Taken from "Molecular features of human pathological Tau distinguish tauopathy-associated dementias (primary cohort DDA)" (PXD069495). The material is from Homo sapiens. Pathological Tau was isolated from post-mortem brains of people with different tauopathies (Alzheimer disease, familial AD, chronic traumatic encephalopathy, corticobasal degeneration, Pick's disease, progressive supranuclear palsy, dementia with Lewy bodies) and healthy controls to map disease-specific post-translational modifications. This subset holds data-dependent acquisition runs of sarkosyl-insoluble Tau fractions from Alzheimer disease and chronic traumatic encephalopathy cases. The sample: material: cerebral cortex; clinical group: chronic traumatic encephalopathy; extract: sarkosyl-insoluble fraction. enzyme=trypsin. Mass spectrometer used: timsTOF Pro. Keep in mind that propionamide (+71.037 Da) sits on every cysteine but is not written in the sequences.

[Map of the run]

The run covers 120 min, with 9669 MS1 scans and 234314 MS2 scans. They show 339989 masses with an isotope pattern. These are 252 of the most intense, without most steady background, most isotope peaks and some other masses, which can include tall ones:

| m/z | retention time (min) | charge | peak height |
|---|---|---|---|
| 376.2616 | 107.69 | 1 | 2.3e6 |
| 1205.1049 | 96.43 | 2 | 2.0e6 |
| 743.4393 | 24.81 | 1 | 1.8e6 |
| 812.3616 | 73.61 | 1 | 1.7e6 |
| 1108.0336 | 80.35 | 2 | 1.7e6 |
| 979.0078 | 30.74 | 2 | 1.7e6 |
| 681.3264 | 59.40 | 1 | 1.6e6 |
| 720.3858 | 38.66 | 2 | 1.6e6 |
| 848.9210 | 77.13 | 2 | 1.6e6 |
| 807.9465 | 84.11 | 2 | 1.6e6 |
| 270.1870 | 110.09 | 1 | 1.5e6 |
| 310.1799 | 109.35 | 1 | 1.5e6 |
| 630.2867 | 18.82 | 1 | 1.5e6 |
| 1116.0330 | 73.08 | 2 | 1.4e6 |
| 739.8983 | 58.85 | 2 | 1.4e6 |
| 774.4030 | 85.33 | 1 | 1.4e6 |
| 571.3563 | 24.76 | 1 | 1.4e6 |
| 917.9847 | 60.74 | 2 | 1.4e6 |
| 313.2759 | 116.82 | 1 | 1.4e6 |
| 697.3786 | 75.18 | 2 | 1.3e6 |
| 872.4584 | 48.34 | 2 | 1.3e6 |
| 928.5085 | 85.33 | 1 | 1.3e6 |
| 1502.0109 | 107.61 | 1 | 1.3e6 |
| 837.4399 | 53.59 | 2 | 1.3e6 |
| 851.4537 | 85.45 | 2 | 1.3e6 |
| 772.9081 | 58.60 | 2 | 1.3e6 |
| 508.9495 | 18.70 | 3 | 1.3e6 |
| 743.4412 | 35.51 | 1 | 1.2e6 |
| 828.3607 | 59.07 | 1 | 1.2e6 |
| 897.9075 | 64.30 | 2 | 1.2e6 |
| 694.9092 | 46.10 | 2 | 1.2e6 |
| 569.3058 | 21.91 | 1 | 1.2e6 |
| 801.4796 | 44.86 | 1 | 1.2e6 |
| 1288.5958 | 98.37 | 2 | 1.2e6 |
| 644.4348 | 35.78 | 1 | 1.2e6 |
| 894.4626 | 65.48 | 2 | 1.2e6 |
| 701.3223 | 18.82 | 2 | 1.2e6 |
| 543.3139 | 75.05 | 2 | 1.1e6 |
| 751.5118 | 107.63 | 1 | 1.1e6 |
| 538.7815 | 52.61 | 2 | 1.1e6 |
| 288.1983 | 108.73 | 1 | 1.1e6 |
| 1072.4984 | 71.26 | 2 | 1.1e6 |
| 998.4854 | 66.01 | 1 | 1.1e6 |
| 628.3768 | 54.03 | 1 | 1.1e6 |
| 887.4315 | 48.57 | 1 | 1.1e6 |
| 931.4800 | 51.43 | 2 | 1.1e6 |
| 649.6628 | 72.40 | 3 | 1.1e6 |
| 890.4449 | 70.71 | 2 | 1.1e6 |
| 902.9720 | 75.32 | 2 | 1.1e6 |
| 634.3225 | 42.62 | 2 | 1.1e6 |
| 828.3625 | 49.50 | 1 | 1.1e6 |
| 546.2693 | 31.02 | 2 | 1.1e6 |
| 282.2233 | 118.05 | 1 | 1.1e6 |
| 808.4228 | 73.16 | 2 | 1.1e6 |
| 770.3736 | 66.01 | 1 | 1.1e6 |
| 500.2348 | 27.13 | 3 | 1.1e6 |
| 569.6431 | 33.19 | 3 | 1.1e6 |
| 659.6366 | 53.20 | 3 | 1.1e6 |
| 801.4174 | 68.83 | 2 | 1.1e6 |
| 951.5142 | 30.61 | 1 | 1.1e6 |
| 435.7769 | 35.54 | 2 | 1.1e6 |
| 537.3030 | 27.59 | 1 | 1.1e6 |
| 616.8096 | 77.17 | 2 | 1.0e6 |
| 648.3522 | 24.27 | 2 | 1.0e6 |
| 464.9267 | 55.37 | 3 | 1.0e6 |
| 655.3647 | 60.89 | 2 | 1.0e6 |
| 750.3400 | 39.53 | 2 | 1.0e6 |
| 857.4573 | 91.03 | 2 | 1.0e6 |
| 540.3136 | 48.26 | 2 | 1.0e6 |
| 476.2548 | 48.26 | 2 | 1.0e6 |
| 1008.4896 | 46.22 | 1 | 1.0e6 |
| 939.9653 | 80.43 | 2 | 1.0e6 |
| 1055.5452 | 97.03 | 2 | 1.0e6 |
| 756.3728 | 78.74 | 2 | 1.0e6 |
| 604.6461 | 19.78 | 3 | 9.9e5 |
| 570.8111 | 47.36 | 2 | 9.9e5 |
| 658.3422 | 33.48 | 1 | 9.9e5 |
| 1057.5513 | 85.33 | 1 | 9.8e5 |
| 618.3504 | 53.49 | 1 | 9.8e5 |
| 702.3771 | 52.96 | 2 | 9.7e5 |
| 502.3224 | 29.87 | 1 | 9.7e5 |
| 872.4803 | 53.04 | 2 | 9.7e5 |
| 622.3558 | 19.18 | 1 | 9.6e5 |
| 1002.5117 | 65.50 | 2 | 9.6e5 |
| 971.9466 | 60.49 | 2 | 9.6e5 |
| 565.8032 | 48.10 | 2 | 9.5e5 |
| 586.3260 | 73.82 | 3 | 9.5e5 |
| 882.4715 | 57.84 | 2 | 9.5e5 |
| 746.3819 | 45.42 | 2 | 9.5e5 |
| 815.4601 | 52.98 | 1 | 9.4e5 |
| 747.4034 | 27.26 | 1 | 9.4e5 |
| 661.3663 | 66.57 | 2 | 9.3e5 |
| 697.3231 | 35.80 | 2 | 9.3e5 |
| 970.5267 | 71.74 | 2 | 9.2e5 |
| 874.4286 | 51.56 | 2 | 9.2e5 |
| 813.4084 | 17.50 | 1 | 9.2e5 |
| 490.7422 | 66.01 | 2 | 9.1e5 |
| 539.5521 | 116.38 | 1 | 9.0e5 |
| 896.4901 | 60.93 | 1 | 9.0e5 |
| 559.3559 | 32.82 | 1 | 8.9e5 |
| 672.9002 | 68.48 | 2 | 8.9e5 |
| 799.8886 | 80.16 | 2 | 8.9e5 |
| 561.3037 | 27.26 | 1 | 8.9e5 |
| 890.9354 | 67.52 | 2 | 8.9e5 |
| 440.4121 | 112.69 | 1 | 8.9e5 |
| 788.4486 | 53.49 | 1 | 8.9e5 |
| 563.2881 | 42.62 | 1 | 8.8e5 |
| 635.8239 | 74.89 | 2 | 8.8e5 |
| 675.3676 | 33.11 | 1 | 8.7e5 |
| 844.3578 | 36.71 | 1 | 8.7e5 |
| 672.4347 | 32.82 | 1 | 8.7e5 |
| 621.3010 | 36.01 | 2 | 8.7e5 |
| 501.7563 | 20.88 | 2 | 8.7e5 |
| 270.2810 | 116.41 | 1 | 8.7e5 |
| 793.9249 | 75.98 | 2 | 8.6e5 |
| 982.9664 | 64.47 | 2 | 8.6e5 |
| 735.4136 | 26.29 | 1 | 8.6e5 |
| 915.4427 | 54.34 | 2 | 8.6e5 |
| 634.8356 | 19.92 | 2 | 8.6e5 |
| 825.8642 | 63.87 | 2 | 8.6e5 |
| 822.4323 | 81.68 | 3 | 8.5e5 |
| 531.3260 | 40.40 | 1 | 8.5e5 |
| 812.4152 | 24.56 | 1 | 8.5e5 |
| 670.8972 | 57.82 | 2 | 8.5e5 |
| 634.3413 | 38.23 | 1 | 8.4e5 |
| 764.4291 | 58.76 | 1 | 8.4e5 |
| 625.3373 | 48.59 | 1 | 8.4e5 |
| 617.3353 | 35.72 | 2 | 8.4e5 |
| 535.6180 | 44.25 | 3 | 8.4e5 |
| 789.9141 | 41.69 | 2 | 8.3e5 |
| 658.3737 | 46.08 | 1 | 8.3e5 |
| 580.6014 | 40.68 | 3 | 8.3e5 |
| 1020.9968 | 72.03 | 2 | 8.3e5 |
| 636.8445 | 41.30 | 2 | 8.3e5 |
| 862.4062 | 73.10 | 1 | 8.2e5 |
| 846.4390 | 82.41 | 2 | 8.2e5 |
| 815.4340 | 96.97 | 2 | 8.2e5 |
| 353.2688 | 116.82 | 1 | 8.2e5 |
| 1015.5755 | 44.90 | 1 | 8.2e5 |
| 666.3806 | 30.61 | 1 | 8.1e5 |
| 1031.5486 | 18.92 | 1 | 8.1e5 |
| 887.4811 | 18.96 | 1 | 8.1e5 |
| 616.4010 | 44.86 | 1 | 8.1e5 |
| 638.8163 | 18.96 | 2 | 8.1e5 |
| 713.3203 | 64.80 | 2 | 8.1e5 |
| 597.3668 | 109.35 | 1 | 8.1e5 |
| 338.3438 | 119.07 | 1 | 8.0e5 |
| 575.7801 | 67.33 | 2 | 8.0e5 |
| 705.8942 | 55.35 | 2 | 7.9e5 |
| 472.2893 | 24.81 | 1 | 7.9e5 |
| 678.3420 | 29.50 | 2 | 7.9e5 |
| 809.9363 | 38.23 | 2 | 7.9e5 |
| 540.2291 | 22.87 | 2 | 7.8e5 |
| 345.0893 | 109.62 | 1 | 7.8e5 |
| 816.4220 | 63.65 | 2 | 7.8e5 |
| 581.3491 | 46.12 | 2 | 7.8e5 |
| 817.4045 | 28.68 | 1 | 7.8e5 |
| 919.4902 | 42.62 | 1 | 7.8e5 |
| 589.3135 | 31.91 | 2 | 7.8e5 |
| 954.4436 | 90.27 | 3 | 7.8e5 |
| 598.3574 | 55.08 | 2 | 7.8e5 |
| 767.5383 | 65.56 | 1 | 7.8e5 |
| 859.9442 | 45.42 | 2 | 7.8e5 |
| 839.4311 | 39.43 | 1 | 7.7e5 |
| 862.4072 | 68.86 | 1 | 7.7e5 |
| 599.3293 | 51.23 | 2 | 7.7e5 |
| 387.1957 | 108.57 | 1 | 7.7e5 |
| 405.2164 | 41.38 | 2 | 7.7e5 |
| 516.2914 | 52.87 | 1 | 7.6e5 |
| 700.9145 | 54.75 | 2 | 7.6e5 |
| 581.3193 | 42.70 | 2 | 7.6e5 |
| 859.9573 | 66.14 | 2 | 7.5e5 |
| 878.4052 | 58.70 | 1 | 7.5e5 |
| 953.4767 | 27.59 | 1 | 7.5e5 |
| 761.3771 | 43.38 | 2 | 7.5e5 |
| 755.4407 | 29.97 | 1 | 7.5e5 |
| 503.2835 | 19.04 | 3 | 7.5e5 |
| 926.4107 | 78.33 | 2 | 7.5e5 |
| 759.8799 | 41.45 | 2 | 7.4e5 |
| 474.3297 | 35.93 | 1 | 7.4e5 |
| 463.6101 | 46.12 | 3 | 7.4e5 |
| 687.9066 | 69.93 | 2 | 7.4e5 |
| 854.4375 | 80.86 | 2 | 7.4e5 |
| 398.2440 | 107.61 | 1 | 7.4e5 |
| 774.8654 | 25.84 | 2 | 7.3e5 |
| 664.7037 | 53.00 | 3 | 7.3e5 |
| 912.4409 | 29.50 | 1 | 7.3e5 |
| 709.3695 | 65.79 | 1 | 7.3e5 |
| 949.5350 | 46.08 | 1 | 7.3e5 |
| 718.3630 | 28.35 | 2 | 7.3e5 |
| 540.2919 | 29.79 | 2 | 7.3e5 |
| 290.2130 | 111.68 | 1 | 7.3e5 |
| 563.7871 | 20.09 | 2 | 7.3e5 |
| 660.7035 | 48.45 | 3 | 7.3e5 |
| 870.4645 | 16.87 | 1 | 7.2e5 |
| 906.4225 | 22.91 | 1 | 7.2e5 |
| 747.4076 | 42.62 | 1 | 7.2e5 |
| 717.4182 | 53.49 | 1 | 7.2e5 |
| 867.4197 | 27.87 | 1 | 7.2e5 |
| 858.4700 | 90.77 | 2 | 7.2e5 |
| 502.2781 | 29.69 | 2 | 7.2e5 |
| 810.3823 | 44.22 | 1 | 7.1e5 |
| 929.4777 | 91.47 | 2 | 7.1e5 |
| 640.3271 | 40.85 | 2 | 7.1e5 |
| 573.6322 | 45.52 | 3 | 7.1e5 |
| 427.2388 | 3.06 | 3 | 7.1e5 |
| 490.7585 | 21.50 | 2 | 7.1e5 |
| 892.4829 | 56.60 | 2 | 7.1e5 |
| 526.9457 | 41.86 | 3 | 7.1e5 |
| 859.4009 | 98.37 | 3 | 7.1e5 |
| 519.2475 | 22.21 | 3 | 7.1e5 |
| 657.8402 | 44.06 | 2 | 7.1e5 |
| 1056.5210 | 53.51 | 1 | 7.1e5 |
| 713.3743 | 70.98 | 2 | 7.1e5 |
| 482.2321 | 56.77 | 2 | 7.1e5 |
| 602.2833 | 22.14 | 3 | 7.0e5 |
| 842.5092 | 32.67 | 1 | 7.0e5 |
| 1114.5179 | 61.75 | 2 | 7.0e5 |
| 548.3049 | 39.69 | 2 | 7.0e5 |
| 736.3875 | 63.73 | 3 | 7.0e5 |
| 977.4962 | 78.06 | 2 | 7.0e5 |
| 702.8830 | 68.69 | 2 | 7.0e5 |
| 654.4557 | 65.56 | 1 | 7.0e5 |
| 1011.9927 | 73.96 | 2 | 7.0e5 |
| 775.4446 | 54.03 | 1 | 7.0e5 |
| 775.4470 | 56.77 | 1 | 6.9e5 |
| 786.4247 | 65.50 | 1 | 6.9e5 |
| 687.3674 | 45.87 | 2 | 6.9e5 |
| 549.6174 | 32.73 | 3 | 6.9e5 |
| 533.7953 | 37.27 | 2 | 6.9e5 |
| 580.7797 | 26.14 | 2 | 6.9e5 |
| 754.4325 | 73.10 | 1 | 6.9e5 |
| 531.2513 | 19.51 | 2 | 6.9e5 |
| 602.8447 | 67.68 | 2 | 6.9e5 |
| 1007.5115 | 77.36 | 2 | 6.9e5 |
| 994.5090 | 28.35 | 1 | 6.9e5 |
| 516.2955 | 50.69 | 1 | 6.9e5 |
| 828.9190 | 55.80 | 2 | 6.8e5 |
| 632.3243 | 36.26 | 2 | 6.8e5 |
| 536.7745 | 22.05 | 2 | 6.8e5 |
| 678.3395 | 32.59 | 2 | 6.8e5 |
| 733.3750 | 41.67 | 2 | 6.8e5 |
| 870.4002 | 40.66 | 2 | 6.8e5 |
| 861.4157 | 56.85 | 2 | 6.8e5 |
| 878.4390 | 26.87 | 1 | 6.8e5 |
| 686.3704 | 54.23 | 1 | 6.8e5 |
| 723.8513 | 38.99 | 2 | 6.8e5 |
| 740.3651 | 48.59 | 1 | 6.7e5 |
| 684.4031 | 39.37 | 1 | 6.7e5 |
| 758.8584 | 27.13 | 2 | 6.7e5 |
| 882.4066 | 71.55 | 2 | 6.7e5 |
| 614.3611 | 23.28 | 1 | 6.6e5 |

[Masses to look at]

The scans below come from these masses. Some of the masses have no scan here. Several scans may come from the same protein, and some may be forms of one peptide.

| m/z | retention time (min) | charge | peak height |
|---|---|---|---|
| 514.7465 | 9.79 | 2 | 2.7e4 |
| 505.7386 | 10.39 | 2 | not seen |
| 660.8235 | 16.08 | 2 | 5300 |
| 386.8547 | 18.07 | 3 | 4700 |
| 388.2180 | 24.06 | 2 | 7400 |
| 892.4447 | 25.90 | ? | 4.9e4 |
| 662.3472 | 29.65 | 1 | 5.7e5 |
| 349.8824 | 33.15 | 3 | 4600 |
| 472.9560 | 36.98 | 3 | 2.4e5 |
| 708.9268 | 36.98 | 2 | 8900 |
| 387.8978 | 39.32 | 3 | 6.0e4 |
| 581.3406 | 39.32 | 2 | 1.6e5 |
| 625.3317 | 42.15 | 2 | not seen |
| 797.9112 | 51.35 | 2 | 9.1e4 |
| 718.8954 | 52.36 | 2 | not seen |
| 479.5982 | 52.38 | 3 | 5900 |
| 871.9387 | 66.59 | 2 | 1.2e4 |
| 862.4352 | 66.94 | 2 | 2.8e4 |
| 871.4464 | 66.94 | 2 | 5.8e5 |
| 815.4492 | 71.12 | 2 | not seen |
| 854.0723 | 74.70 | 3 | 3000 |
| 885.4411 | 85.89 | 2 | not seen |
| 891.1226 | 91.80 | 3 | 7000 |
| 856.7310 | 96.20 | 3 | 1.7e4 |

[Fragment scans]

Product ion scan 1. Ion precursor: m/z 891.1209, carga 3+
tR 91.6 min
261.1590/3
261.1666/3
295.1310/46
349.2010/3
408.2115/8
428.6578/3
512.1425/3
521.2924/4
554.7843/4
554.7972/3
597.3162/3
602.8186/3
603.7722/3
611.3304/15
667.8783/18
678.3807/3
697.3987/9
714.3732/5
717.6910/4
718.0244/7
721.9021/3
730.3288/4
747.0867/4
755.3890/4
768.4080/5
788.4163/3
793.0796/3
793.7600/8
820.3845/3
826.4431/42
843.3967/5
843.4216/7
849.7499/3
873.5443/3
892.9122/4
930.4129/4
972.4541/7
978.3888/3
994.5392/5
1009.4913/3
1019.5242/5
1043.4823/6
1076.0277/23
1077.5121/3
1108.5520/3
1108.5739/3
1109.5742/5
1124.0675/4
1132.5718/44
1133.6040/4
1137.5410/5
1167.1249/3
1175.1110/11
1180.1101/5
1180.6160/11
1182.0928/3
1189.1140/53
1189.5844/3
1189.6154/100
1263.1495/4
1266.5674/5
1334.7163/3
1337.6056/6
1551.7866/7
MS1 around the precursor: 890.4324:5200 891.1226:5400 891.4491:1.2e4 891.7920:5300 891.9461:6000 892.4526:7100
Matched peaks:
* 295.1310 = y2 +FE
* 408.2115 = y3 +L
* 521.2924 = y4 +L
* 1137.5410 = y9
* 1266.5674 = y10 +E
* 1337.6056 = y11 +A
* 697.3987 = b7
* 349.2010 = b7^2
* 826.4431 = b8 +E
* 994.5392 = b10 +PA
* 1108.5739 = b11 +N
* 554.7972 = b11^2
* 611.3304 = b12^2 +L
* 1334.7163 = b13 +L
* 667.8783 = b13^2
* 1076.0277 = b20^2
* 1132.5718 = b21^2 +L
* 1189.1140 = b22^2 +L
* 602.8186 = b12-NH3^2
* 1124.0675 = b21-NH3^2
* 1180.1101 = b22-H2O^2
* 1180.6160 = b22-NH3^2
* 261.1590 = int(LF)
* 1189.6154 = b22^2 isotope
Sequence: RAAGEVLEPANLLAEEKDEDLLFE
Confidence: 90%
Not ruled out: n/a

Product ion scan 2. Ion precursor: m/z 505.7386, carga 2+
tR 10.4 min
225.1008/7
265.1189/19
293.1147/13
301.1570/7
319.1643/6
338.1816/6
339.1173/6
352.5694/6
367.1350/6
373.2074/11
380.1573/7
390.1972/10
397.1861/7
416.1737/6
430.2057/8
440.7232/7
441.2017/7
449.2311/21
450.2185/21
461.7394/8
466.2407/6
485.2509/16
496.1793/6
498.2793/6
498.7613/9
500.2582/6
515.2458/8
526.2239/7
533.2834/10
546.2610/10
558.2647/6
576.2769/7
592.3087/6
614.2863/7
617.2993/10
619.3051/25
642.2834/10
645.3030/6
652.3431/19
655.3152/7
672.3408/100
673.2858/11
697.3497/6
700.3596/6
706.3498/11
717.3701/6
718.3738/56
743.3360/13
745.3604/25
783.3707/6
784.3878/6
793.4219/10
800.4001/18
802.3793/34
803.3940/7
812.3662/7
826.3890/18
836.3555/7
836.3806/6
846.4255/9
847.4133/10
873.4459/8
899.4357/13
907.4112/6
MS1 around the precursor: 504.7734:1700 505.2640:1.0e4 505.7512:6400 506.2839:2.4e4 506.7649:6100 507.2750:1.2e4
Matched peaks:
* 338.1816 = y2 +YR
* 485.2509 = y3 +F
* 614.2863 = y4 +E
* 743.3360 = y5 +E
* 899.4357 = y6 +R
* 450.2185 = y6^2
* 397.1861 = b3 +[Glu->pyro-Glu]-ERE
* 526.2239 = b4 +E
* 673.2858 = b5 +F
* 836.3555 = b6 +Y
* 380.1573 = b3-NH3
Sequence: [Glu->pyro-Glu]-EREEFYR
Confidence: 25%
Not ruled out: something else (prob. 75%)

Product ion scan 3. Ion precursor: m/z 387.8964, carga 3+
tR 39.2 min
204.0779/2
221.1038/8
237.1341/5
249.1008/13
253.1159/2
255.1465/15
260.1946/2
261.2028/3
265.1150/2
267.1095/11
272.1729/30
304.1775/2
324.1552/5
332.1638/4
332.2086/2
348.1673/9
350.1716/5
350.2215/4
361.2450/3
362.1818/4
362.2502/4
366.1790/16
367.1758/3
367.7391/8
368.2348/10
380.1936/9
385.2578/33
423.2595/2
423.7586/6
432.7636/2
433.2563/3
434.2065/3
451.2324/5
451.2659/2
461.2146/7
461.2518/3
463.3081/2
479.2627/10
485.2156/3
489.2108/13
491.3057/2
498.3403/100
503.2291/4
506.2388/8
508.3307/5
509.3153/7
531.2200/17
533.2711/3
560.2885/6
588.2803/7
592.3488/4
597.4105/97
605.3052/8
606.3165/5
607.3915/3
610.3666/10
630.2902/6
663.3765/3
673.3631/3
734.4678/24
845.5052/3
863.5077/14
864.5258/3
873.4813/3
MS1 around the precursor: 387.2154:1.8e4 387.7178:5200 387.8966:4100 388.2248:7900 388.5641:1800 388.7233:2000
Matched peaks:
* 272.1729 = y2 +PR
* 385.2578 = y3 +I
* 498.3403 = y4 +I
* 597.4105 = y5 +V
* 734.4678 = y6 +H
* 367.7391 = y6^2
* 863.5077 = y7 +E
* 255.1465 = y2-NH3
* 368.2348 = y3-NH3
* 845.5052 = y7-H2O
* 423.2595 = y7-H2O^2
* 873.4813 = b8-NH3
* 237.1341 = int(HV)
* 249.1008 = int(EH-H2O)
* 267.1095 = int(EH)
* 348.1673 = int(EHV-H2O)
* 350.2215 = int(HVI)
* 362.1818 = int(IEH-H2O)
* 366.1790 = int(EHV)
* 380.1936 = int(IEH)
* 451.2324 = int(AIEH)
* 463.3081 = int(HVII)
* 479.2627 = int(IEHV)
Sequence: NAIEHVIIPR
Confidence: 99%
Not ruled out: n/a

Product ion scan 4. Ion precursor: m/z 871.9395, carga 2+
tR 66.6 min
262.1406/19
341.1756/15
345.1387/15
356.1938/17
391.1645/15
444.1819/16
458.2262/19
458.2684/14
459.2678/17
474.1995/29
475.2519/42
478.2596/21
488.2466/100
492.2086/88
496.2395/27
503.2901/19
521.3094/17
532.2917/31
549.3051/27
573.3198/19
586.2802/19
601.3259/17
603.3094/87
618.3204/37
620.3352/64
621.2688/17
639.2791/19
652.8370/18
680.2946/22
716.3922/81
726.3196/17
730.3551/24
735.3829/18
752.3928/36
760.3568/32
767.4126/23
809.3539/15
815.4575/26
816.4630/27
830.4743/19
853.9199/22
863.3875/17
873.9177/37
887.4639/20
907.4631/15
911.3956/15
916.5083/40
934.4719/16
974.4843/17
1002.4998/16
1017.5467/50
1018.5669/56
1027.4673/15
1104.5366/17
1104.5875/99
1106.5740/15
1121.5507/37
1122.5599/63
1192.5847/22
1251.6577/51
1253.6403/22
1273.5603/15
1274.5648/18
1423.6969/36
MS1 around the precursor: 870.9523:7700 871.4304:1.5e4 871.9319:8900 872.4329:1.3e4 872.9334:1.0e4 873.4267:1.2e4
Matched peaks:
* 262.1406 = y2 +N[Deamidated]K
* 475.2519 = y4 +NV
* 603.3094 = y5 +Q
* 716.3922 = y6 +I
* 815.4575 = y7 +V
* 916.5083 = y8 +T
* 1017.5467 = y9 +T
* 1104.5875 = y10 +S
* 1251.6577 = y11 +F
* 1423.6969 = y13 +GD
* 492.2086 = b5
* 639.2791 = b6 +F
* 726.3196 = b7 +S
* 1027.4673 = b10 +TTV
* 458.2262 = y4-NH3
* 586.2802 = y5-NH3
* 474.1995 = b5-H2O
* 621.2688 = b6-H2O
* 809.3539 = b8-H2O
* 1122.5599 = b11-H2O
* 345.1387 = int(TAGD)
* 356.1938 = int(IQN)
* 816.4630 = y7 isotope
Sequence: FTAGDFSTTVIQNVN[Deamidated]K
Confidence: 90%
Not ruled out: FTAGDFSTTVIQN[Deamidated]VNK (prob. 10%)
These differ only in where the modification sits.

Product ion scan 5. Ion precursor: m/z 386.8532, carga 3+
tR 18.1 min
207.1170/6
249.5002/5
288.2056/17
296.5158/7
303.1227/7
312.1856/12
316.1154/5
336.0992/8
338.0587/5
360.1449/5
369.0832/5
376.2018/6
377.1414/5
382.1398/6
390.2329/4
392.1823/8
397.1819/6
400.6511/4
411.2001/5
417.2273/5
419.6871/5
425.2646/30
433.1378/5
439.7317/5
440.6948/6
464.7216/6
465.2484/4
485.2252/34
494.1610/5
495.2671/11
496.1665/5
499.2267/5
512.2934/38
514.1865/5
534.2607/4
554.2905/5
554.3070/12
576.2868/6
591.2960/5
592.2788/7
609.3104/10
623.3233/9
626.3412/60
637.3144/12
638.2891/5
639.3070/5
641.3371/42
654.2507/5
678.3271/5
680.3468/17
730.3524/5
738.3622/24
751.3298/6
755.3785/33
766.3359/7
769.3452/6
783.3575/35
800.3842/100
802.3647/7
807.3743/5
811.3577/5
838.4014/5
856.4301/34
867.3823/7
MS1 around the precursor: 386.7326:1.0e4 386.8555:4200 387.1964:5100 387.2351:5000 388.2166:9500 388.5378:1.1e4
Matched peaks:
* 288.2056 = y2 +LR
* 425.2646 = y3 +H
* 512.2934 = y4 +S
* 626.3412 = y5 +N
* 800.3842 = y6 +C
* 495.2671 = y4-NH3
* 609.3104 = y5-NH3
* 783.3575 = y6-NH3
* 392.1823 = y6-NH3^2
* 485.2252 = y7-NH3^2
Sequence: TAWCNSHLR
Confidence: 99%
Not ruled out: n/a

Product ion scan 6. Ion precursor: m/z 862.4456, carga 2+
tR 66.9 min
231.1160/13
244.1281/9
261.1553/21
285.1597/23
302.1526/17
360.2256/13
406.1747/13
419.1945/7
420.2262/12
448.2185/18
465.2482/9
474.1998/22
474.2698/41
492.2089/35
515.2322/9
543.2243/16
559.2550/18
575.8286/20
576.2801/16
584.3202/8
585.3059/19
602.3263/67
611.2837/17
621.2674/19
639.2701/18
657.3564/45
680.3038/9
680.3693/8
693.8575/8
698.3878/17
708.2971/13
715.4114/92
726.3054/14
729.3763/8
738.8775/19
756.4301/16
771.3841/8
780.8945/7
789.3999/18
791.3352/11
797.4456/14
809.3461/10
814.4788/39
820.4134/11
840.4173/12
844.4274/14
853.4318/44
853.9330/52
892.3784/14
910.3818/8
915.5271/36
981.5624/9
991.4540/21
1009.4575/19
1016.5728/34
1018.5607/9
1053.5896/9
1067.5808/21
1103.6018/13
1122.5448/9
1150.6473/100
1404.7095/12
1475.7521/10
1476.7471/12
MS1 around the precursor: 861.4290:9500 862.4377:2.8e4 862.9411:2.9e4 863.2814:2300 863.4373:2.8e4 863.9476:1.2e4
Matched peaks:
* 261.1553 = y2 +NK
* 360.2256 = y3 +V
* 474.2698 = y4 +N
* 602.3263 = y5 +Q
* 715.4114 = y6 +I
* 814.4788 = y7 +V
* 915.5271 = y8 +T
* 1016.5728 = y9 +T
* 1103.6018 = y10 +S
* 1404.7095 = y13 +GD[Dehydrated]F
* 1475.7521 = y14 +A
* 474.1998 = b5
* 621.2674 = b6 +F
* 708.2971 = b7 +S
* 809.3461 = b8 +T
* 1009.4575 = b10 +TV
* 1122.5448 = b11 +I
* 244.1281 = y2-NH3
* 585.3059 = y5-NH3
* 698.3878 = y6-NH3
* 797.4456 = y7-NH3
* 693.8575 = y13-H2O^2
* 729.3763 = y14-H2O^2
* 231.1160 = b2-H2O
* 302.1526 = b3-H2O
* 791.3352 = b8-H2O
* 892.3784 = b9-H2O
* 991.4540 = b10-H2O
* 680.3038 = a7
* 853.4318 = parent-H2O^2
* 853.9330 = parent-NH3^2
* 1476.7471 = y14 isotope
Sequence: FTAGD[Dehydrated]FSTTVIQNVNK
Confidence: 50%
Not ruled out: FTAGDFS[Dehydrated]TTVIQNVNK (prob. 25%); FT[Dehydrated]AGDFSTTVIQNVNK (prob. 5%); something else (prob. 20%)
These differ only in where the modification sits.

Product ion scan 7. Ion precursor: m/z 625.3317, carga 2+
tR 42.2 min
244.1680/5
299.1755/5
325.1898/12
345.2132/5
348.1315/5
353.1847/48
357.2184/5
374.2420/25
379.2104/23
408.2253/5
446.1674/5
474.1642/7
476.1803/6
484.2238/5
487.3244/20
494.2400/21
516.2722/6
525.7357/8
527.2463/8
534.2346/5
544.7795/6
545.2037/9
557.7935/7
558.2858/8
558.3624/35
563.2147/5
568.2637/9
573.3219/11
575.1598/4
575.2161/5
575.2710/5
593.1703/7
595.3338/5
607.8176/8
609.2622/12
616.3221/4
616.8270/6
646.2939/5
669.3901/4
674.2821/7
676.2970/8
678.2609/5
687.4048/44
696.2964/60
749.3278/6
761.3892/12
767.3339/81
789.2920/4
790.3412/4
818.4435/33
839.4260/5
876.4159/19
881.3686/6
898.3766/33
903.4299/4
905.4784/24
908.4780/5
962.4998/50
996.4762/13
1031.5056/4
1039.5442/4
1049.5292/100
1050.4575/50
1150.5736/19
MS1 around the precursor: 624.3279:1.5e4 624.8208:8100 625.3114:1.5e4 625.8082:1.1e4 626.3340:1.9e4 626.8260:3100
Matched peaks:
* 374.2420 = y3 +NLK
* 487.3244 = y4 +L
* 558.3624 = y5 +A
* 687.4048 = y6 +E
* 818.4435 = y7 +M
* 905.4784 = y8 +S
* 962.4998 = y9 +G
* 1049.5292 = y10 +S
* 1150.5736 = y11 +T
* 876.4159 = b9
* 669.3901 = y6-H2O
* 674.2821 = b7-H2O
* 616.3221 = parent-H2O^2
Sequence: VTSGSMEALNLK
Confidence: 99%
Not ruled out: n/a

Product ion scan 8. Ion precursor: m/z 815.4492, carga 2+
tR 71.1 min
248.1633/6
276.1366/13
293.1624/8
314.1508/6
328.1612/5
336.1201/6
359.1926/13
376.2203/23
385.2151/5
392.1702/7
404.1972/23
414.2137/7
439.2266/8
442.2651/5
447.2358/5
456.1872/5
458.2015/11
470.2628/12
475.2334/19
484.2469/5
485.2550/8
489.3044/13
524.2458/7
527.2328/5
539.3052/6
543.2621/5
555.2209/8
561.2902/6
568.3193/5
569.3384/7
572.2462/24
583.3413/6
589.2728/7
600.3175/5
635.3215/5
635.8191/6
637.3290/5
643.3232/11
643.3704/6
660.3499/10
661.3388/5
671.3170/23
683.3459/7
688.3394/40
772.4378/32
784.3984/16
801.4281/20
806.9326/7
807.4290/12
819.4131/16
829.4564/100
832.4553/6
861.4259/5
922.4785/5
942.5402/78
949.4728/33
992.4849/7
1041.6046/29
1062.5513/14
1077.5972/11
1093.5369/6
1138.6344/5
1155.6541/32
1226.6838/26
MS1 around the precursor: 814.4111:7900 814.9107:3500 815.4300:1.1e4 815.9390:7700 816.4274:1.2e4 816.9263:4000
Matched peaks:
* 248.1633 = y2 +TK
* 376.2203 = y3 +Q
* 489.3044 = y4 +I
* 772.4378 = y6 +PW
* 829.4564 = y7 +G
* 942.5402 = y8 +I
* 1041.6046 = y9 +V
* 1155.6541 = y10 +N
* 1226.6838 = y11 +A
* 276.1366 = b3 +FGA
* 404.1972 = b4 +Q
* 475.2334 = b5 +A
* 589.2728 = b6 +N
* 688.3394 = b7 +V
* 801.4281 = b8 +I
* 359.1926 = y3-NH3
* 1138.6344 = y10-NH3
* 458.2015 = b5-NH3
* 572.2462 = b6-NH3
* 671.3170 = b7-NH3
* 784.3984 = b8-NH3
* 447.2358 = a5
* 660.3499 = a7
* 806.9326 = parent-NH3^2
* 328.1612 = int(GAQA)
* 807.4290 = parent-NH3^2 isotope
Sequence: FGAQANVIGPWIQTK
Confidence: 99%
Not ruled out: n/a

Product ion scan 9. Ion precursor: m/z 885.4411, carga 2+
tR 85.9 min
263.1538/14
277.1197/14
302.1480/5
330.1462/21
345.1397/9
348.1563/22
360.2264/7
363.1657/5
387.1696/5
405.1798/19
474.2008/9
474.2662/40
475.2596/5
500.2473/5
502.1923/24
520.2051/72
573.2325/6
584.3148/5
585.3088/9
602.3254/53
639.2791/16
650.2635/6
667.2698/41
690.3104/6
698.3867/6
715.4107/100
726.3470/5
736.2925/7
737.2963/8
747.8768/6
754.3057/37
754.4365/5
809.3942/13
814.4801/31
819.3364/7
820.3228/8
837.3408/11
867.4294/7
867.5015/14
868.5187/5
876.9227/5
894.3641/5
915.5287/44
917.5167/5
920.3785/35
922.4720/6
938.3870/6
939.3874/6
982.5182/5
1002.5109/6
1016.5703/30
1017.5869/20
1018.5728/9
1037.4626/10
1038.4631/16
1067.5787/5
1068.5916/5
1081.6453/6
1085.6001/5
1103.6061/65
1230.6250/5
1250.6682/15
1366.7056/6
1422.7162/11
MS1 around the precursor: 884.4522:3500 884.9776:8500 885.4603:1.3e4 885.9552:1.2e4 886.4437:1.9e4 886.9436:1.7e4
Matched peaks:
* 360.2264 = y3 +VNK
* 474.2662 = y4 +N
* 602.3254 = y5 +Q
* 715.4107 = y6 +I
* 814.4801 = y7 +V
* 915.5287 = y8 +T
* 1016.5703 = y9 +T
* 1103.6061 = y10 +S
* 1250.6682 = y11 +F
* 1422.7162 = y13 +GD
* 277.1197 = b2 +[Formyl]-FT
* 348.1563 = b3 +A
* 405.1798 = b4 +G
* 520.2051 = b5 +D
* 667.2698 = b6 +F
* 754.3057 = b7 +S
* 585.3088 = y5-NH3
* 698.3867 = y6-NH3
* 1085.6001 = y10-H2O
* 330.1462 = b3-H2O
* 387.1696 = b4-H2O
* 502.1923 = b5-H2O
* 736.2925 = b7-H2O
* 837.3408 = b8-H2O
* 938.3870 = b9-H2O
* 1037.4626 = b10-H2O
* 639.2791 = a6
* 876.9227 = parent-NH3^2
* 345.1397 = int(TAGD)
* 939.3874 = b9-H2O isotope
Sequence: [Formyl]-FTAGDFSTTVIQNVNK
Confidence: 90%
Not ruled out: n/a

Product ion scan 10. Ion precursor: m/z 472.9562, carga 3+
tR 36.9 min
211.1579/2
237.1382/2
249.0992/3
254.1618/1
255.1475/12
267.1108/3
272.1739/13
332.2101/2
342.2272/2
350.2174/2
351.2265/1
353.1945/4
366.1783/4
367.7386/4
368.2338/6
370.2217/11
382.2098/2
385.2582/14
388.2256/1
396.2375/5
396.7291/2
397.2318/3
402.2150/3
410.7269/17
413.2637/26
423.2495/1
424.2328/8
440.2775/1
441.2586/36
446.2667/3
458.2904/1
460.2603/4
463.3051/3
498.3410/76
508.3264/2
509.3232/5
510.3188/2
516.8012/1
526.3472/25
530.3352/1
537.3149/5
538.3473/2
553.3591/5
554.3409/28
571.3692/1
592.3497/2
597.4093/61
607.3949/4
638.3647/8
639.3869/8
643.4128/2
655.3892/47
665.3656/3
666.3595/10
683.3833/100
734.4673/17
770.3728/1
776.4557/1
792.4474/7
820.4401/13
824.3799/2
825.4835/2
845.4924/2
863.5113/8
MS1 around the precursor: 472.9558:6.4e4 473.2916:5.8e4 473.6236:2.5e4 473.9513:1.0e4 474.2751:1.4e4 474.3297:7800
Relative to scan 3, this peptide measures about 255.18 Da heavier. Recurring here: that scan's y2, y3, y4, y5, y6, y6^2 and y7.
Matched peaks:
* 272.1739 = y2 +PR
* 385.2582 = y3 +I
* 498.3410 = y4 +I
* 597.4093 = y5 +V
* 734.4673 = y6 +H
* 367.7386 = y6^2
* 863.5113 = y7 +E
* 370.2217 = b3 +RVN
* 441.2586 = b4 +A
* 554.3409 = b5 +I
* 683.3833 = b6 +E
* 820.4401 = b7 +H
* 410.7269 = b7^2
* 460.2603 = b8^2 +V
* 516.8012 = b9^2 +I
* 254.1618 = y2-H2O
* 255.1475 = y2-NH3
* 368.2338 = y3-NH3
* 845.4924 = y7-H2O
* 353.1945 = b3-NH3
* 423.2495 = b4-H2O
* 424.2328 = b4-NH3
* 537.3149 = b5-NH3
* 665.3656 = b6-H2O
* 666.3595 = b6-NH3
* 402.2150 = b7-NH3^2
* 342.2272 = a3
* 413.2637 = a4
* 526.3472 = a5
* 655.3892 = a6
* 792.4474 = a7
* 249.0992 = int(EH-H2O)
* 267.1108 = int(EH)
* 350.2174 = int(HVI)
* 366.1783 = int(EHV)
* 463.3051 = int(HVII)
Sequence: RVNAIEHVIIPR
Confidence: 99%
Not ruled out: n/a

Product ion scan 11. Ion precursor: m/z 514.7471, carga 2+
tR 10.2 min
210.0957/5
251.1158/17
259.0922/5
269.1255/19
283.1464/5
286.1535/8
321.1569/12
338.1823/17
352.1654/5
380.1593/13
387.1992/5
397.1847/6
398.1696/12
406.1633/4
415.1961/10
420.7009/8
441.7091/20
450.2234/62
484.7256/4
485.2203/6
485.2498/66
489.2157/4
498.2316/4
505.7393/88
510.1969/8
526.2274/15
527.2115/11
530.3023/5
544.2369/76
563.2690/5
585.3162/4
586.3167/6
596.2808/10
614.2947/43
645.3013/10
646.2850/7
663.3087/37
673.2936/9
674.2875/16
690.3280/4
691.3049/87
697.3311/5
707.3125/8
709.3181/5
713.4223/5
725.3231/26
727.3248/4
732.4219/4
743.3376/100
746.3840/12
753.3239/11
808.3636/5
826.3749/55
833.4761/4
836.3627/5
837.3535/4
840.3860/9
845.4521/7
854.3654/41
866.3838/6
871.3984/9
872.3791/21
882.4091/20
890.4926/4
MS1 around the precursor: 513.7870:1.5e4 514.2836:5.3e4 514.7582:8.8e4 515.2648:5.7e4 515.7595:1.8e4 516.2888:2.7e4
Matched peaks:
* 338.1823 = y2 +YR
* 485.2498 = y3 +F
* 614.2947 = y4 +E
* 743.3376 = y5 +E
* 450.2234 = y6^2 +R
* 286.1535 = b2 +ER
* 415.1961 = b3 +E
* 544.2369 = b4 +E
* 691.3049 = b5 +F
* 854.3654 = b6 +Y
* 321.1569 = y2-NH3
* 596.2808 = y4-H2O
* 725.3231 = y5-H2O
* 882.4091 = y6-NH3
* 441.7091 = y6-NH3^2
* 269.1255 = b2-NH3
* 397.1847 = b3-H2O
* 398.1696 = b3-NH3
* 526.2274 = b4-H2O
* 527.2115 = b4-NH3
* 673.2936 = b5-H2O
* 836.3627 = b6-H2O
* 387.1992 = a3
* 663.3087 = a5
* 826.3749 = a6
* 505.7393 = parent-H2O^2
* 259.0922 = int(EE)
* 406.1633 = int(EEF)
Sequence: EREEFYR
Confidence: 99%
Not ruled out: n/a

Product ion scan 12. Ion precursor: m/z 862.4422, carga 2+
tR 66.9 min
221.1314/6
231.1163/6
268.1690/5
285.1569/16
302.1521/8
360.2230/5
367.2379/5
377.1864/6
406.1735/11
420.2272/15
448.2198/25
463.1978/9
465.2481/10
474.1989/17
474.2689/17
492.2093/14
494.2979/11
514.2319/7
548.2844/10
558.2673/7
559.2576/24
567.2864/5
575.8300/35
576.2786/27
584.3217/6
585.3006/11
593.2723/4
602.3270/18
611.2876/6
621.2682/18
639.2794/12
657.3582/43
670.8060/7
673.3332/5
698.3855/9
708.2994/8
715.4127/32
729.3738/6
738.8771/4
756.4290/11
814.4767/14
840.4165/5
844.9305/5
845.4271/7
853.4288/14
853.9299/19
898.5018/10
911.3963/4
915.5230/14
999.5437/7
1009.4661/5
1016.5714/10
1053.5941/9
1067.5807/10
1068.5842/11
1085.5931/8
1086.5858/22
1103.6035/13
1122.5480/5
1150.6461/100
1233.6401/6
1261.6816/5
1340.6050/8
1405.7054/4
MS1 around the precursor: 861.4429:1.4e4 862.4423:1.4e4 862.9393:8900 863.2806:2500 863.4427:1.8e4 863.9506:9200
Matched peaks: -
Sequence: none found

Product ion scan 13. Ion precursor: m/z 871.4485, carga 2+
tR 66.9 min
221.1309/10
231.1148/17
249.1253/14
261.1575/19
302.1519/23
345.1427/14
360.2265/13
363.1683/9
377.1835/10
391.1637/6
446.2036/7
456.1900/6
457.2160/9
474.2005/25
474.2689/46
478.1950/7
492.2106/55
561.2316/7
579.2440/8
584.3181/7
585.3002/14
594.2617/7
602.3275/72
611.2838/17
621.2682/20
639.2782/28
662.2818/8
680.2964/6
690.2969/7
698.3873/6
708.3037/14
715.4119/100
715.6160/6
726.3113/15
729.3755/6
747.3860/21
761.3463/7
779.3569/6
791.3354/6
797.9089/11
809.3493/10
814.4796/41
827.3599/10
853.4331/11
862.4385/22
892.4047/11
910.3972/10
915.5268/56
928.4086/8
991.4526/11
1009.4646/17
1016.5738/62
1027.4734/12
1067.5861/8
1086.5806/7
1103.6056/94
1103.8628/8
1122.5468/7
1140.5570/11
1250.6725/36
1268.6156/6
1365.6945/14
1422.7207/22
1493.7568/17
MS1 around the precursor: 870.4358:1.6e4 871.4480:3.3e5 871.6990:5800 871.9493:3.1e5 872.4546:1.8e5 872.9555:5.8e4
Relative to scan 4, this peptide measures about 0.98 Da lighter. Recurring here: that scan's b5, b6, b7 and b10. Moved by the same mass: that scan's y2 to 261.1575, y4 to 474.2689, y5 to 602.3275, y6 to 715.4119, y7 to 814.4796.
Matched peaks:
* 261.1575 = y2 +NK
* 360.2265 = y3 +V
* 474.2689 = y4 +N
* 602.3275 = y5 +Q
* 715.4119 = y6 +I
* 814.4796 = y7 +V
* 915.5268 = y8 +T
* 1016.5738 = y9 +T
* 1103.6056 = y10 +S
* 1250.6725 = y11 +F
* 1365.6945 = y12 +D
* 1422.7207 = y13 +G
* 1493.7568 = y14 +A
* 747.3860 = y14^2
* 797.9089 = y15^2 +T
* 249.1253 = b2 +FT
* 377.1835 = b4 +AG
* 492.2106 = b5 +D
* 639.2782 = b6 +F
* 726.3113 = b7 +S
* 827.3599 = b8 +T
* 928.4086 = b9 +T
* 1027.4734 = b10 +V
* 1140.5570 = b11 +I
* 1268.6156 = b12 +Q
* 585.3002 = y5-NH3
* 698.3873 = y6-NH3
* 1086.5806 = y10-NH3
* 231.1148 = b2-H2O
* 302.1519 = b3-H2O
* 474.2005 = b5-H2O
* 621.2682 = b6-H2O
* 708.3037 = b7-H2O
* 809.3493 = b8-H2O
* 910.3972 = b9-H2O
* 1009.4646 = b10-H2O
* 1122.5468 = b11-H2O
* 221.1309 = a2
* 611.2838 = a6
* 862.4385 = parent-H2O^2
* 345.1427 = int(TAGD)
* 391.1637 = int(AGDF)
Sequence: FTAGDFSTTVIQNVNK
Confidence: 99%
Not ruled out: n/a

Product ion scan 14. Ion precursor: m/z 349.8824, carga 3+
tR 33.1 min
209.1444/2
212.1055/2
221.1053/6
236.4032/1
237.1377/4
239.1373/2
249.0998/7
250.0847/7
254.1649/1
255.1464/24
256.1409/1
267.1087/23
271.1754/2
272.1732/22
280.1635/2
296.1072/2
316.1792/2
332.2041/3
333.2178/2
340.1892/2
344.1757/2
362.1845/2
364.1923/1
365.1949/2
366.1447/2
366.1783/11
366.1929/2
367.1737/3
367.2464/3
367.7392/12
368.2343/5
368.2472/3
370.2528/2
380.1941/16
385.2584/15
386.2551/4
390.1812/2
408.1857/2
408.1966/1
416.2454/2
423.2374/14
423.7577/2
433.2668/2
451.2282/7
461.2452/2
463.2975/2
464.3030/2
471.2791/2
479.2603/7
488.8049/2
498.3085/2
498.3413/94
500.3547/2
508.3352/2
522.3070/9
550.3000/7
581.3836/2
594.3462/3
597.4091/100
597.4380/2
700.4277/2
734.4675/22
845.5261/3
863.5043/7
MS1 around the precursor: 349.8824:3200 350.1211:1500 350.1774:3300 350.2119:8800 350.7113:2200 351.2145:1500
Against scan 3, the neutral mass is about 114.04 Da lighter. Recurring here: scan 3's y2, y3, y4, y5, y6, y6^2 and y7.
Matched peaks:
* 272.1732 = y2 +PR
* 385.2584 = y3 +I
* 498.3413 = y4 +I
* 597.4091 = y5 +V
* 734.4675 = y6 +H
* 367.7392 = y6^2
* 863.5043 = y7 +E
* 488.8049 = y8^2 +I
* 451.2282 = b4
* 550.3000 = b5 +V
* 255.1464 = y2-NH3
* 367.2464 = y3-H2O
* 368.2343 = y3-NH3
* 423.2374 = a4
* 522.3070 = a5
* 237.1377 = int(HV)
* 249.0998 = int(EH-H2O)
* 267.1087 = int(EH)
* 362.1845 = int(IEH-H2O)
* 366.1783 = int(EHV)
* 380.1941 = int(IEH)
* 479.2603 = int(IEHV)
Sequence: AIEHVIIPR
Confidence: 99%
Not ruled out: n/a

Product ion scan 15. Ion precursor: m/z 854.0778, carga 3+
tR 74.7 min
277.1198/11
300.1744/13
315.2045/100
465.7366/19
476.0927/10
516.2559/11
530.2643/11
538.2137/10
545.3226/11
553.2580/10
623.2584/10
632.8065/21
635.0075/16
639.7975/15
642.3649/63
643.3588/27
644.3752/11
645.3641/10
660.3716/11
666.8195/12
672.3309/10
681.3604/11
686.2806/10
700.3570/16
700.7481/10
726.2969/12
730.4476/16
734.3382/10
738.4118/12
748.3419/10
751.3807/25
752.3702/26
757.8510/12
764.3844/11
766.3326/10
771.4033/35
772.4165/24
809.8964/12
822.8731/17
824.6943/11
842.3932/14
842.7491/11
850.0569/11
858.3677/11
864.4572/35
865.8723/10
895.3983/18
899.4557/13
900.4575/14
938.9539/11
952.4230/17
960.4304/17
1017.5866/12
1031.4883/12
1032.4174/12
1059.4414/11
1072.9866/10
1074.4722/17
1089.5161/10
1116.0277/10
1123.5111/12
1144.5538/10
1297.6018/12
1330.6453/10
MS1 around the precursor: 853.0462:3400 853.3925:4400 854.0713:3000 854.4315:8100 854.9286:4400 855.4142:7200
Matched peaks:
* 315.2045 = y3 +PAK
* 642.3649 = y6 +PMV
* 771.4033 = y7 +E
* 899.4557 = y8 +Q
* 632.8065 = y11^2 +FSM
* 751.3807 = b8
* 864.4572 = b9 +L
* 895.3983 = b17^2
* 1123.5111 = b21^2
* 639.7975 = b13-H2O^2
* 900.4575 = y8 isotope
Sequence: DGATGHVLLTDSEFSMQEPMVPAK
Confidence: 90%
Not ruled out: n/a

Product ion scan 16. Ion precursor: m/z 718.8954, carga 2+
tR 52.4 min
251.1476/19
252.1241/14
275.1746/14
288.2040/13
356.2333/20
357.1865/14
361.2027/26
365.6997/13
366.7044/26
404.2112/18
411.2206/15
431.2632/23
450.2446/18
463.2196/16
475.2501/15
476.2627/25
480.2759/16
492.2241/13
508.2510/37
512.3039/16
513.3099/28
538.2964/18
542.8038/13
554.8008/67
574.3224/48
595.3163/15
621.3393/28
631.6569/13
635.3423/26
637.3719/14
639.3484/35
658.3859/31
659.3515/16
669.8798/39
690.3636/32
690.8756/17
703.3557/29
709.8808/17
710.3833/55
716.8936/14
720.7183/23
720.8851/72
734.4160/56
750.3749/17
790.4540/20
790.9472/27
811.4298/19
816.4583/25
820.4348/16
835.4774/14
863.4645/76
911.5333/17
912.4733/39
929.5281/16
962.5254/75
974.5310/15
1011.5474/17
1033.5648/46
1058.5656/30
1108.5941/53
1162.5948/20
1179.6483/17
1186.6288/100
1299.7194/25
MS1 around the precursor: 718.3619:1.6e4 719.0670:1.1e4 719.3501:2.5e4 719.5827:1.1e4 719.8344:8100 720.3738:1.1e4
Matched peaks:
* 275.1746 = y2 +QK
* 404.2112 = y3 +E
* 475.2501 = y4 +A
* 574.3224 = y5 +V
* 703.3557 = y6 +E
* 816.4583 = y7 +L
* 929.5281 = y8 +L
* 1058.5656 = y9 +E
* 1186.6288 = y10 +Q
* 1299.7194 = y11 +L
* 251.1476 = b2 +HL
* 508.2510 = b4 +QE
* 621.3393 = b5 +L
* 734.4160 = b6 +L
* 863.4645 = b7 +E
* 962.5254 = b8 +V
* 1033.5648 = b9 +A
* 1162.5948 = b10 +E
* 911.5333 = y8-H2O
* 361.2027 = b3-H2O
* 709.8808 = parent-H2O^2
* 710.3833 = parent-NH3^2
Sequence: HLQELLEVAEQK
Confidence: 99%
Not ruled out: n/a

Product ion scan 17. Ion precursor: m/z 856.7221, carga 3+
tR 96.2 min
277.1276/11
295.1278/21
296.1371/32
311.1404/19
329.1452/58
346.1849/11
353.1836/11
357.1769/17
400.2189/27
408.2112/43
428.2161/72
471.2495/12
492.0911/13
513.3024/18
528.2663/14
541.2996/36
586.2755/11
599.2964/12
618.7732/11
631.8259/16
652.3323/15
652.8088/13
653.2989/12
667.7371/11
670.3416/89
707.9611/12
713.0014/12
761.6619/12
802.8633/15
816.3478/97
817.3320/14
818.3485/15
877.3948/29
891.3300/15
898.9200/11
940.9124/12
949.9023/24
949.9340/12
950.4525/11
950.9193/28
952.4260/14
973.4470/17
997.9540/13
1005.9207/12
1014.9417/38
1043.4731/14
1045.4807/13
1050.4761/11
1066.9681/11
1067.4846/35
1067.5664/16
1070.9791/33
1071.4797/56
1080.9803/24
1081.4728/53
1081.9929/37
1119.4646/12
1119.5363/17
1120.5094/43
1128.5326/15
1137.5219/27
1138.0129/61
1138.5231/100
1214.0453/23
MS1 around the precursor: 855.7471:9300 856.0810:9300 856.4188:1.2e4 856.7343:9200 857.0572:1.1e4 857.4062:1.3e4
Matched peaks:
* 295.1278 = y2 +FE
* 408.2112 = y3 +L
* 1137.5219 = y9
* 949.9023 = y16^2
* 1070.9791 = y18^2 +LE
* 1120.5094 = y19^2 +V
* 329.1452 = b4
* 428.2161 = b5 +V
* 541.2996 = b6 +L
* 670.3416 = b7 +E
* 1080.9803 = b20^2
* 1119.5363 = y9-H2O
* 940.9124 = y16-H2O^2
* 1005.9207 = y17-NH3^2
* 311.1404 = b4-H2O
* 652.3323 = b7-H2O
* 1128.5326 = b21-H2O^2
* 400.2189 = a5
* 513.3024 = a6
* 357.1769 = int(AGEV)
* 1071.4797 = y18^2 isotope
* 1081.4728 = b20^2 isotope
Sequence: AAGEVLEPANLLAEEKDEDLLFE plus an iron(III) ion in place of three protons (+52.911 Da), site not determined
Confidence: 40%
Not ruled out: something else (prob. 60%)

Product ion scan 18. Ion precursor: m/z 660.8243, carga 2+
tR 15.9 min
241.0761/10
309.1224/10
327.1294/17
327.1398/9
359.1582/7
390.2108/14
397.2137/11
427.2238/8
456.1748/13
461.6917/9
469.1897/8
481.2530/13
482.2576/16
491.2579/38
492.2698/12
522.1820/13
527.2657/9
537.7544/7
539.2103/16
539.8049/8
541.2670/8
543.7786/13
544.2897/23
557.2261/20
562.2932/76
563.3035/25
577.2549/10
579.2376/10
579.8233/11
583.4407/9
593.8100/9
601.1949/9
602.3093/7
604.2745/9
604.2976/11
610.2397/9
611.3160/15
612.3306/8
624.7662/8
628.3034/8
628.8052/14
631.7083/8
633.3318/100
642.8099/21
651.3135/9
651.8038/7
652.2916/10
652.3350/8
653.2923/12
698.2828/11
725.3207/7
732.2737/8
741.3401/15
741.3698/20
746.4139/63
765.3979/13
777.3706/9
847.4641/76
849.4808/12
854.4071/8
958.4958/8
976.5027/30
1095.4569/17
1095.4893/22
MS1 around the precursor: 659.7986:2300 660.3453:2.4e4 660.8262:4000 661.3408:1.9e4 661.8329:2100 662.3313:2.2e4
Matched peaks:
* 390.2108 = y3 +QSR
* 491.2579 = y4 +T
* 562.2932 = y5 +A
* 633.3318 = y6 +A
* 746.4139 = y7 +L
* 847.4641 = y8 +T
* 976.5027 = y9 +E
* 544.2897 = y5-H2O
* 958.4958 = y9-H2O
* 543.7786 = y10-H2O^2
* 327.1294 = b3-H2O
* 456.1748 = b4-H2O
* 557.2261 = b5-H2O
* 741.3401 = b7-H2O
* 359.1582 = int(QET)
Sequence: ESQETLAATQSR
Confidence: 99%
Not ruled out: n/a

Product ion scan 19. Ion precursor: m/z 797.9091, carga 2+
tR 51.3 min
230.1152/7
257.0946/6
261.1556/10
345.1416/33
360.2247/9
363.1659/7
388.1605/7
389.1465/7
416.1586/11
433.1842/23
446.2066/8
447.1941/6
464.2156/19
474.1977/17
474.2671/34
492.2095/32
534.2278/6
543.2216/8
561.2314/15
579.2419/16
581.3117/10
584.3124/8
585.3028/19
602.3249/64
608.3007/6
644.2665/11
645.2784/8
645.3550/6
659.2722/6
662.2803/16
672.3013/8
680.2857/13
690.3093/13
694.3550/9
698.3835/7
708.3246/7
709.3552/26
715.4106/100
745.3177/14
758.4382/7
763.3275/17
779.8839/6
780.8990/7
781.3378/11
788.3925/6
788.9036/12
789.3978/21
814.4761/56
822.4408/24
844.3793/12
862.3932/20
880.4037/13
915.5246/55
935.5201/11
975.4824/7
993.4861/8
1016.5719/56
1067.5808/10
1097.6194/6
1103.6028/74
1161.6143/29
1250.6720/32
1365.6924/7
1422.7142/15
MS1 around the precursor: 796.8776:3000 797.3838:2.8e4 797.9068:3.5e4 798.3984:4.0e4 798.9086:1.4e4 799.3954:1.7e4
Against scan 13, this peptide measures about 147.08 Da lighter. Shared peaks include that scan's y6, y7, y8, y9, y10, y11, y12 and y13. Moved by the same mass: that scan's b5 to 345.1416 (b4 here), b6 to 492.2095 (b5 here), b7 to 579.2419 (b6 here), b8 to 680.2857 (b7 here), b9 to 781.3378 (b8 here).
Matched peaks:
* 261.1556 = y2 +NK
* 360.2247 = y3 +V
* 474.2671 = y4 +N
* 602.3249 = y5 +Q
* 715.4106 = y6 +I
* 814.4761 = y7 +V
* 915.5246 = y8 +T
* 1016.5719 = y9 +T
* 1103.6028 = y10 +S
* 1250.6720 = y11 +F
* 1365.6924 = y12 +D
* 1422.7142 = y13 +G
* 230.1152 = b3 +TAG
* 345.1416 = b4 +D
* 492.2095 = b5 +F
* 579.2419 = b6 +S
* 680.2857 = b7 +T
* 781.3378 = b8 +T
* 880.4037 = b9 +V
* 993.4861 = b10 +I
* 585.3028 = y5-NH3
* 698.3835 = y6-NH3
* 474.1977 = b5-H2O
* 561.2314 = b6-H2O
* 662.2803 = b7-H2O
* 763.3275 = b8-H2O
* 862.3932 = b9-H2O
* 975.4824 = b10-H2O
* 464.2156 = a5
* 788.9036 = parent-H2O^2
* 789.3978 = parent-NH3^2
Sequence: TAGDFSTTVIQNVNK
Confidence: 99%
Not ruled out: n/a

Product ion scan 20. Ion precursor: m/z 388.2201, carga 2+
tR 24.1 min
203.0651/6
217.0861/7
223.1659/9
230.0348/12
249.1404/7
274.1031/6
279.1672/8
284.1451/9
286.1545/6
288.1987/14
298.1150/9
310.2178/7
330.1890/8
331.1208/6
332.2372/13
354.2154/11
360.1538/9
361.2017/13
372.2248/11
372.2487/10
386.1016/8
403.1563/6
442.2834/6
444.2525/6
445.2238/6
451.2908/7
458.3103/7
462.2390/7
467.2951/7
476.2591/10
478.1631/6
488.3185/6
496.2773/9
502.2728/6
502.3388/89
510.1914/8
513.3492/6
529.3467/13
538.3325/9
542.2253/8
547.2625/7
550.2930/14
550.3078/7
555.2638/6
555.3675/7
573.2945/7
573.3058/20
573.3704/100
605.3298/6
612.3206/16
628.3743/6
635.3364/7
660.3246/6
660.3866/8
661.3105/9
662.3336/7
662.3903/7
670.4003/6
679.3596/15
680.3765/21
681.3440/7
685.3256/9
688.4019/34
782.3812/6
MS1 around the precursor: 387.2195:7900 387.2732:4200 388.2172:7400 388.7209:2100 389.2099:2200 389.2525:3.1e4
Matched peaks: -
Sequence: no reliable match

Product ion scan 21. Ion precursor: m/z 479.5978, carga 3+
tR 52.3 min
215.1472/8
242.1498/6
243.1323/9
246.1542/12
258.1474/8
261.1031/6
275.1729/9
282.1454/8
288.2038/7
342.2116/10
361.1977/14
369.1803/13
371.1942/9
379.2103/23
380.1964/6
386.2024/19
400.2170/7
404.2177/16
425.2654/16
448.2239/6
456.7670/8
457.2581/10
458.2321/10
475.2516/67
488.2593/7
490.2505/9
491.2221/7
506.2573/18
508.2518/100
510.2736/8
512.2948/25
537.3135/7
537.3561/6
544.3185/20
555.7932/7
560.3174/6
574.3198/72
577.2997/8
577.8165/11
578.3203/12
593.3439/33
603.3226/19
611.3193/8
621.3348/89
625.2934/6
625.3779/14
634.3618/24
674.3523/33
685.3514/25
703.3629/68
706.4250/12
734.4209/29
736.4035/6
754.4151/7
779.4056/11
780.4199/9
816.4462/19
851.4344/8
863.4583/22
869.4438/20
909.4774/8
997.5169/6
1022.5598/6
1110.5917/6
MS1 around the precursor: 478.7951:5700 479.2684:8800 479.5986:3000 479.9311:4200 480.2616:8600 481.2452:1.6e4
Same neutral mass as scan 16, at another charge and at about the same time. Shared peaks include scan 16's b6, b7, y2, y3, y4, y5, y6 and y7.
Matched peaks:
* 275.1729 = y2 +QK
* 404.2177 = y3 +E
* 475.2516 = y4 +A
* 574.3198 = y5 +V
* 703.3629 = y6 +E
* 816.4462 = y7 +L
* 379.2103 = b3 +HLQ
* 508.2518 = b4 +E
* 621.3348 = b5 +L
* 734.4209 = b6 +L
* 863.4583 = b7 +E
* 258.1474 = y2-NH3
* 386.2024 = y3-H2O
* 685.3514 = y6-H2O
* 400.2170 = y7-NH3^2
* 361.1977 = b3-H2O
* 491.2221 = b4-NH3
* 603.3226 = b5-H2O
* 593.3439 = a5
* 706.4250 = a6
* 242.1498 = int(LQ)
* 243.1323 = int(EL)
* 371.1942 = int(LQE)
Sequence: HLQELLEVAEQK
Confidence: 99%
Not ruled out: n/a

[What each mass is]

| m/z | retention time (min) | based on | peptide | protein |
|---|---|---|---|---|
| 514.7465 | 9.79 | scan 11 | EREEFYR | ATP6V1D |
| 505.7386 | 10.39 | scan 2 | [Glu->pyro-Glu]-EREEFYR (only a guess) | ATP6V1D, if the peptide is right |
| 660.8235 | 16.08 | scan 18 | ESQETLAATQSR | PPFIA4 |
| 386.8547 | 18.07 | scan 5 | TAWCNSHLR | ACTN1 (or a close relative) |
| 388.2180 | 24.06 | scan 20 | unassigned | - |
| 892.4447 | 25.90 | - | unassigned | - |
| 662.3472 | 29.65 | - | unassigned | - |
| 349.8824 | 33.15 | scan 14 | AIEHVIIPR | ATP6V1D |
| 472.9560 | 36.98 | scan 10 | RVNAIEHVIIPR | ATP6V1D |
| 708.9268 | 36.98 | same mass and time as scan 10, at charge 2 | RVNAIEHVIIPR | ATP6V1D |
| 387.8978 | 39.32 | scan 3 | NAIEHVIIPR | ATP6V1D |
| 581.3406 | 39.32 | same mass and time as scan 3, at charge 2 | NAIEHVIIPR | ATP6V1D |
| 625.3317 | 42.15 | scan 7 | VTSGSMEALNLK | PPFIA4 |
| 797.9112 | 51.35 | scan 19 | TAGDFSTTVIQNVNK | ATP6V1D |
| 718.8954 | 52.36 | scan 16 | HLQELLEVAEQK | PPFIA4 |
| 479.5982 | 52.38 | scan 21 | HLQELLEVAEQK | PPFIA4 |
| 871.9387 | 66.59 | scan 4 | FTAGDFSTTVIQNVN[Deamidated]K (site uncertain) | ATP6V1D |
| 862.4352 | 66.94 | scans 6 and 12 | FTAGD[Dehydrated]FSTTVIQNVNK (uncertain) | ATP6V1D, if the peptide is right |
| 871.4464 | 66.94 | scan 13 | FTAGDFSTTVIQNVNK | ATP6V1D |
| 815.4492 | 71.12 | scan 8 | FGAQANVIGPWIQTK | ACTN1 |
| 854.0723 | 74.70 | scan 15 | DGATGHVLLTDSEFSMQEPMVPAK | PPFIA4 |
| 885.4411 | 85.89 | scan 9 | [Formyl]-FTAGDFSTTVIQNVNK | ATP6V1D |
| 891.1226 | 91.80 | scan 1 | RAAGEVLEPANLLAEEKDEDLLFE | ATP6V1D |
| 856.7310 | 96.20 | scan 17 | AAGEVLEPANLLAEEKDEDLLFE with an iron(III) ion in place of three protons (+52.911 Da) (unlocalised) (only a guess) | ATP6V1D, if the peptide is right |

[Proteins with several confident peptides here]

- Scans 1, 3, 4, 9, 10, 11, 13, 14 and 19: 7 peptides of V-type proton ATPase subunit D (ATP6V1D, Q9Y5K8). These scans cover residues 74-89, 168-179, 195-201 and 224-247 of its 247 residues. Scans 2, 6 and 17 may belong here too.
- Scans 5 and 8: 2 peptides of Alpha-actinin-1 (ACTN1, P12814). These scans cover residues 38-46 and 635-649 of its 892 residues. 1 of the peptides could also come from a close relative.
- Scans 7, 15, 16, 18 and 21: 4 peptides of Liprin-alpha-4 (PPFIA4, O75335). These scans cover residues 46-57, 342-353, 608-619 and 775-798 of its 1185 residues.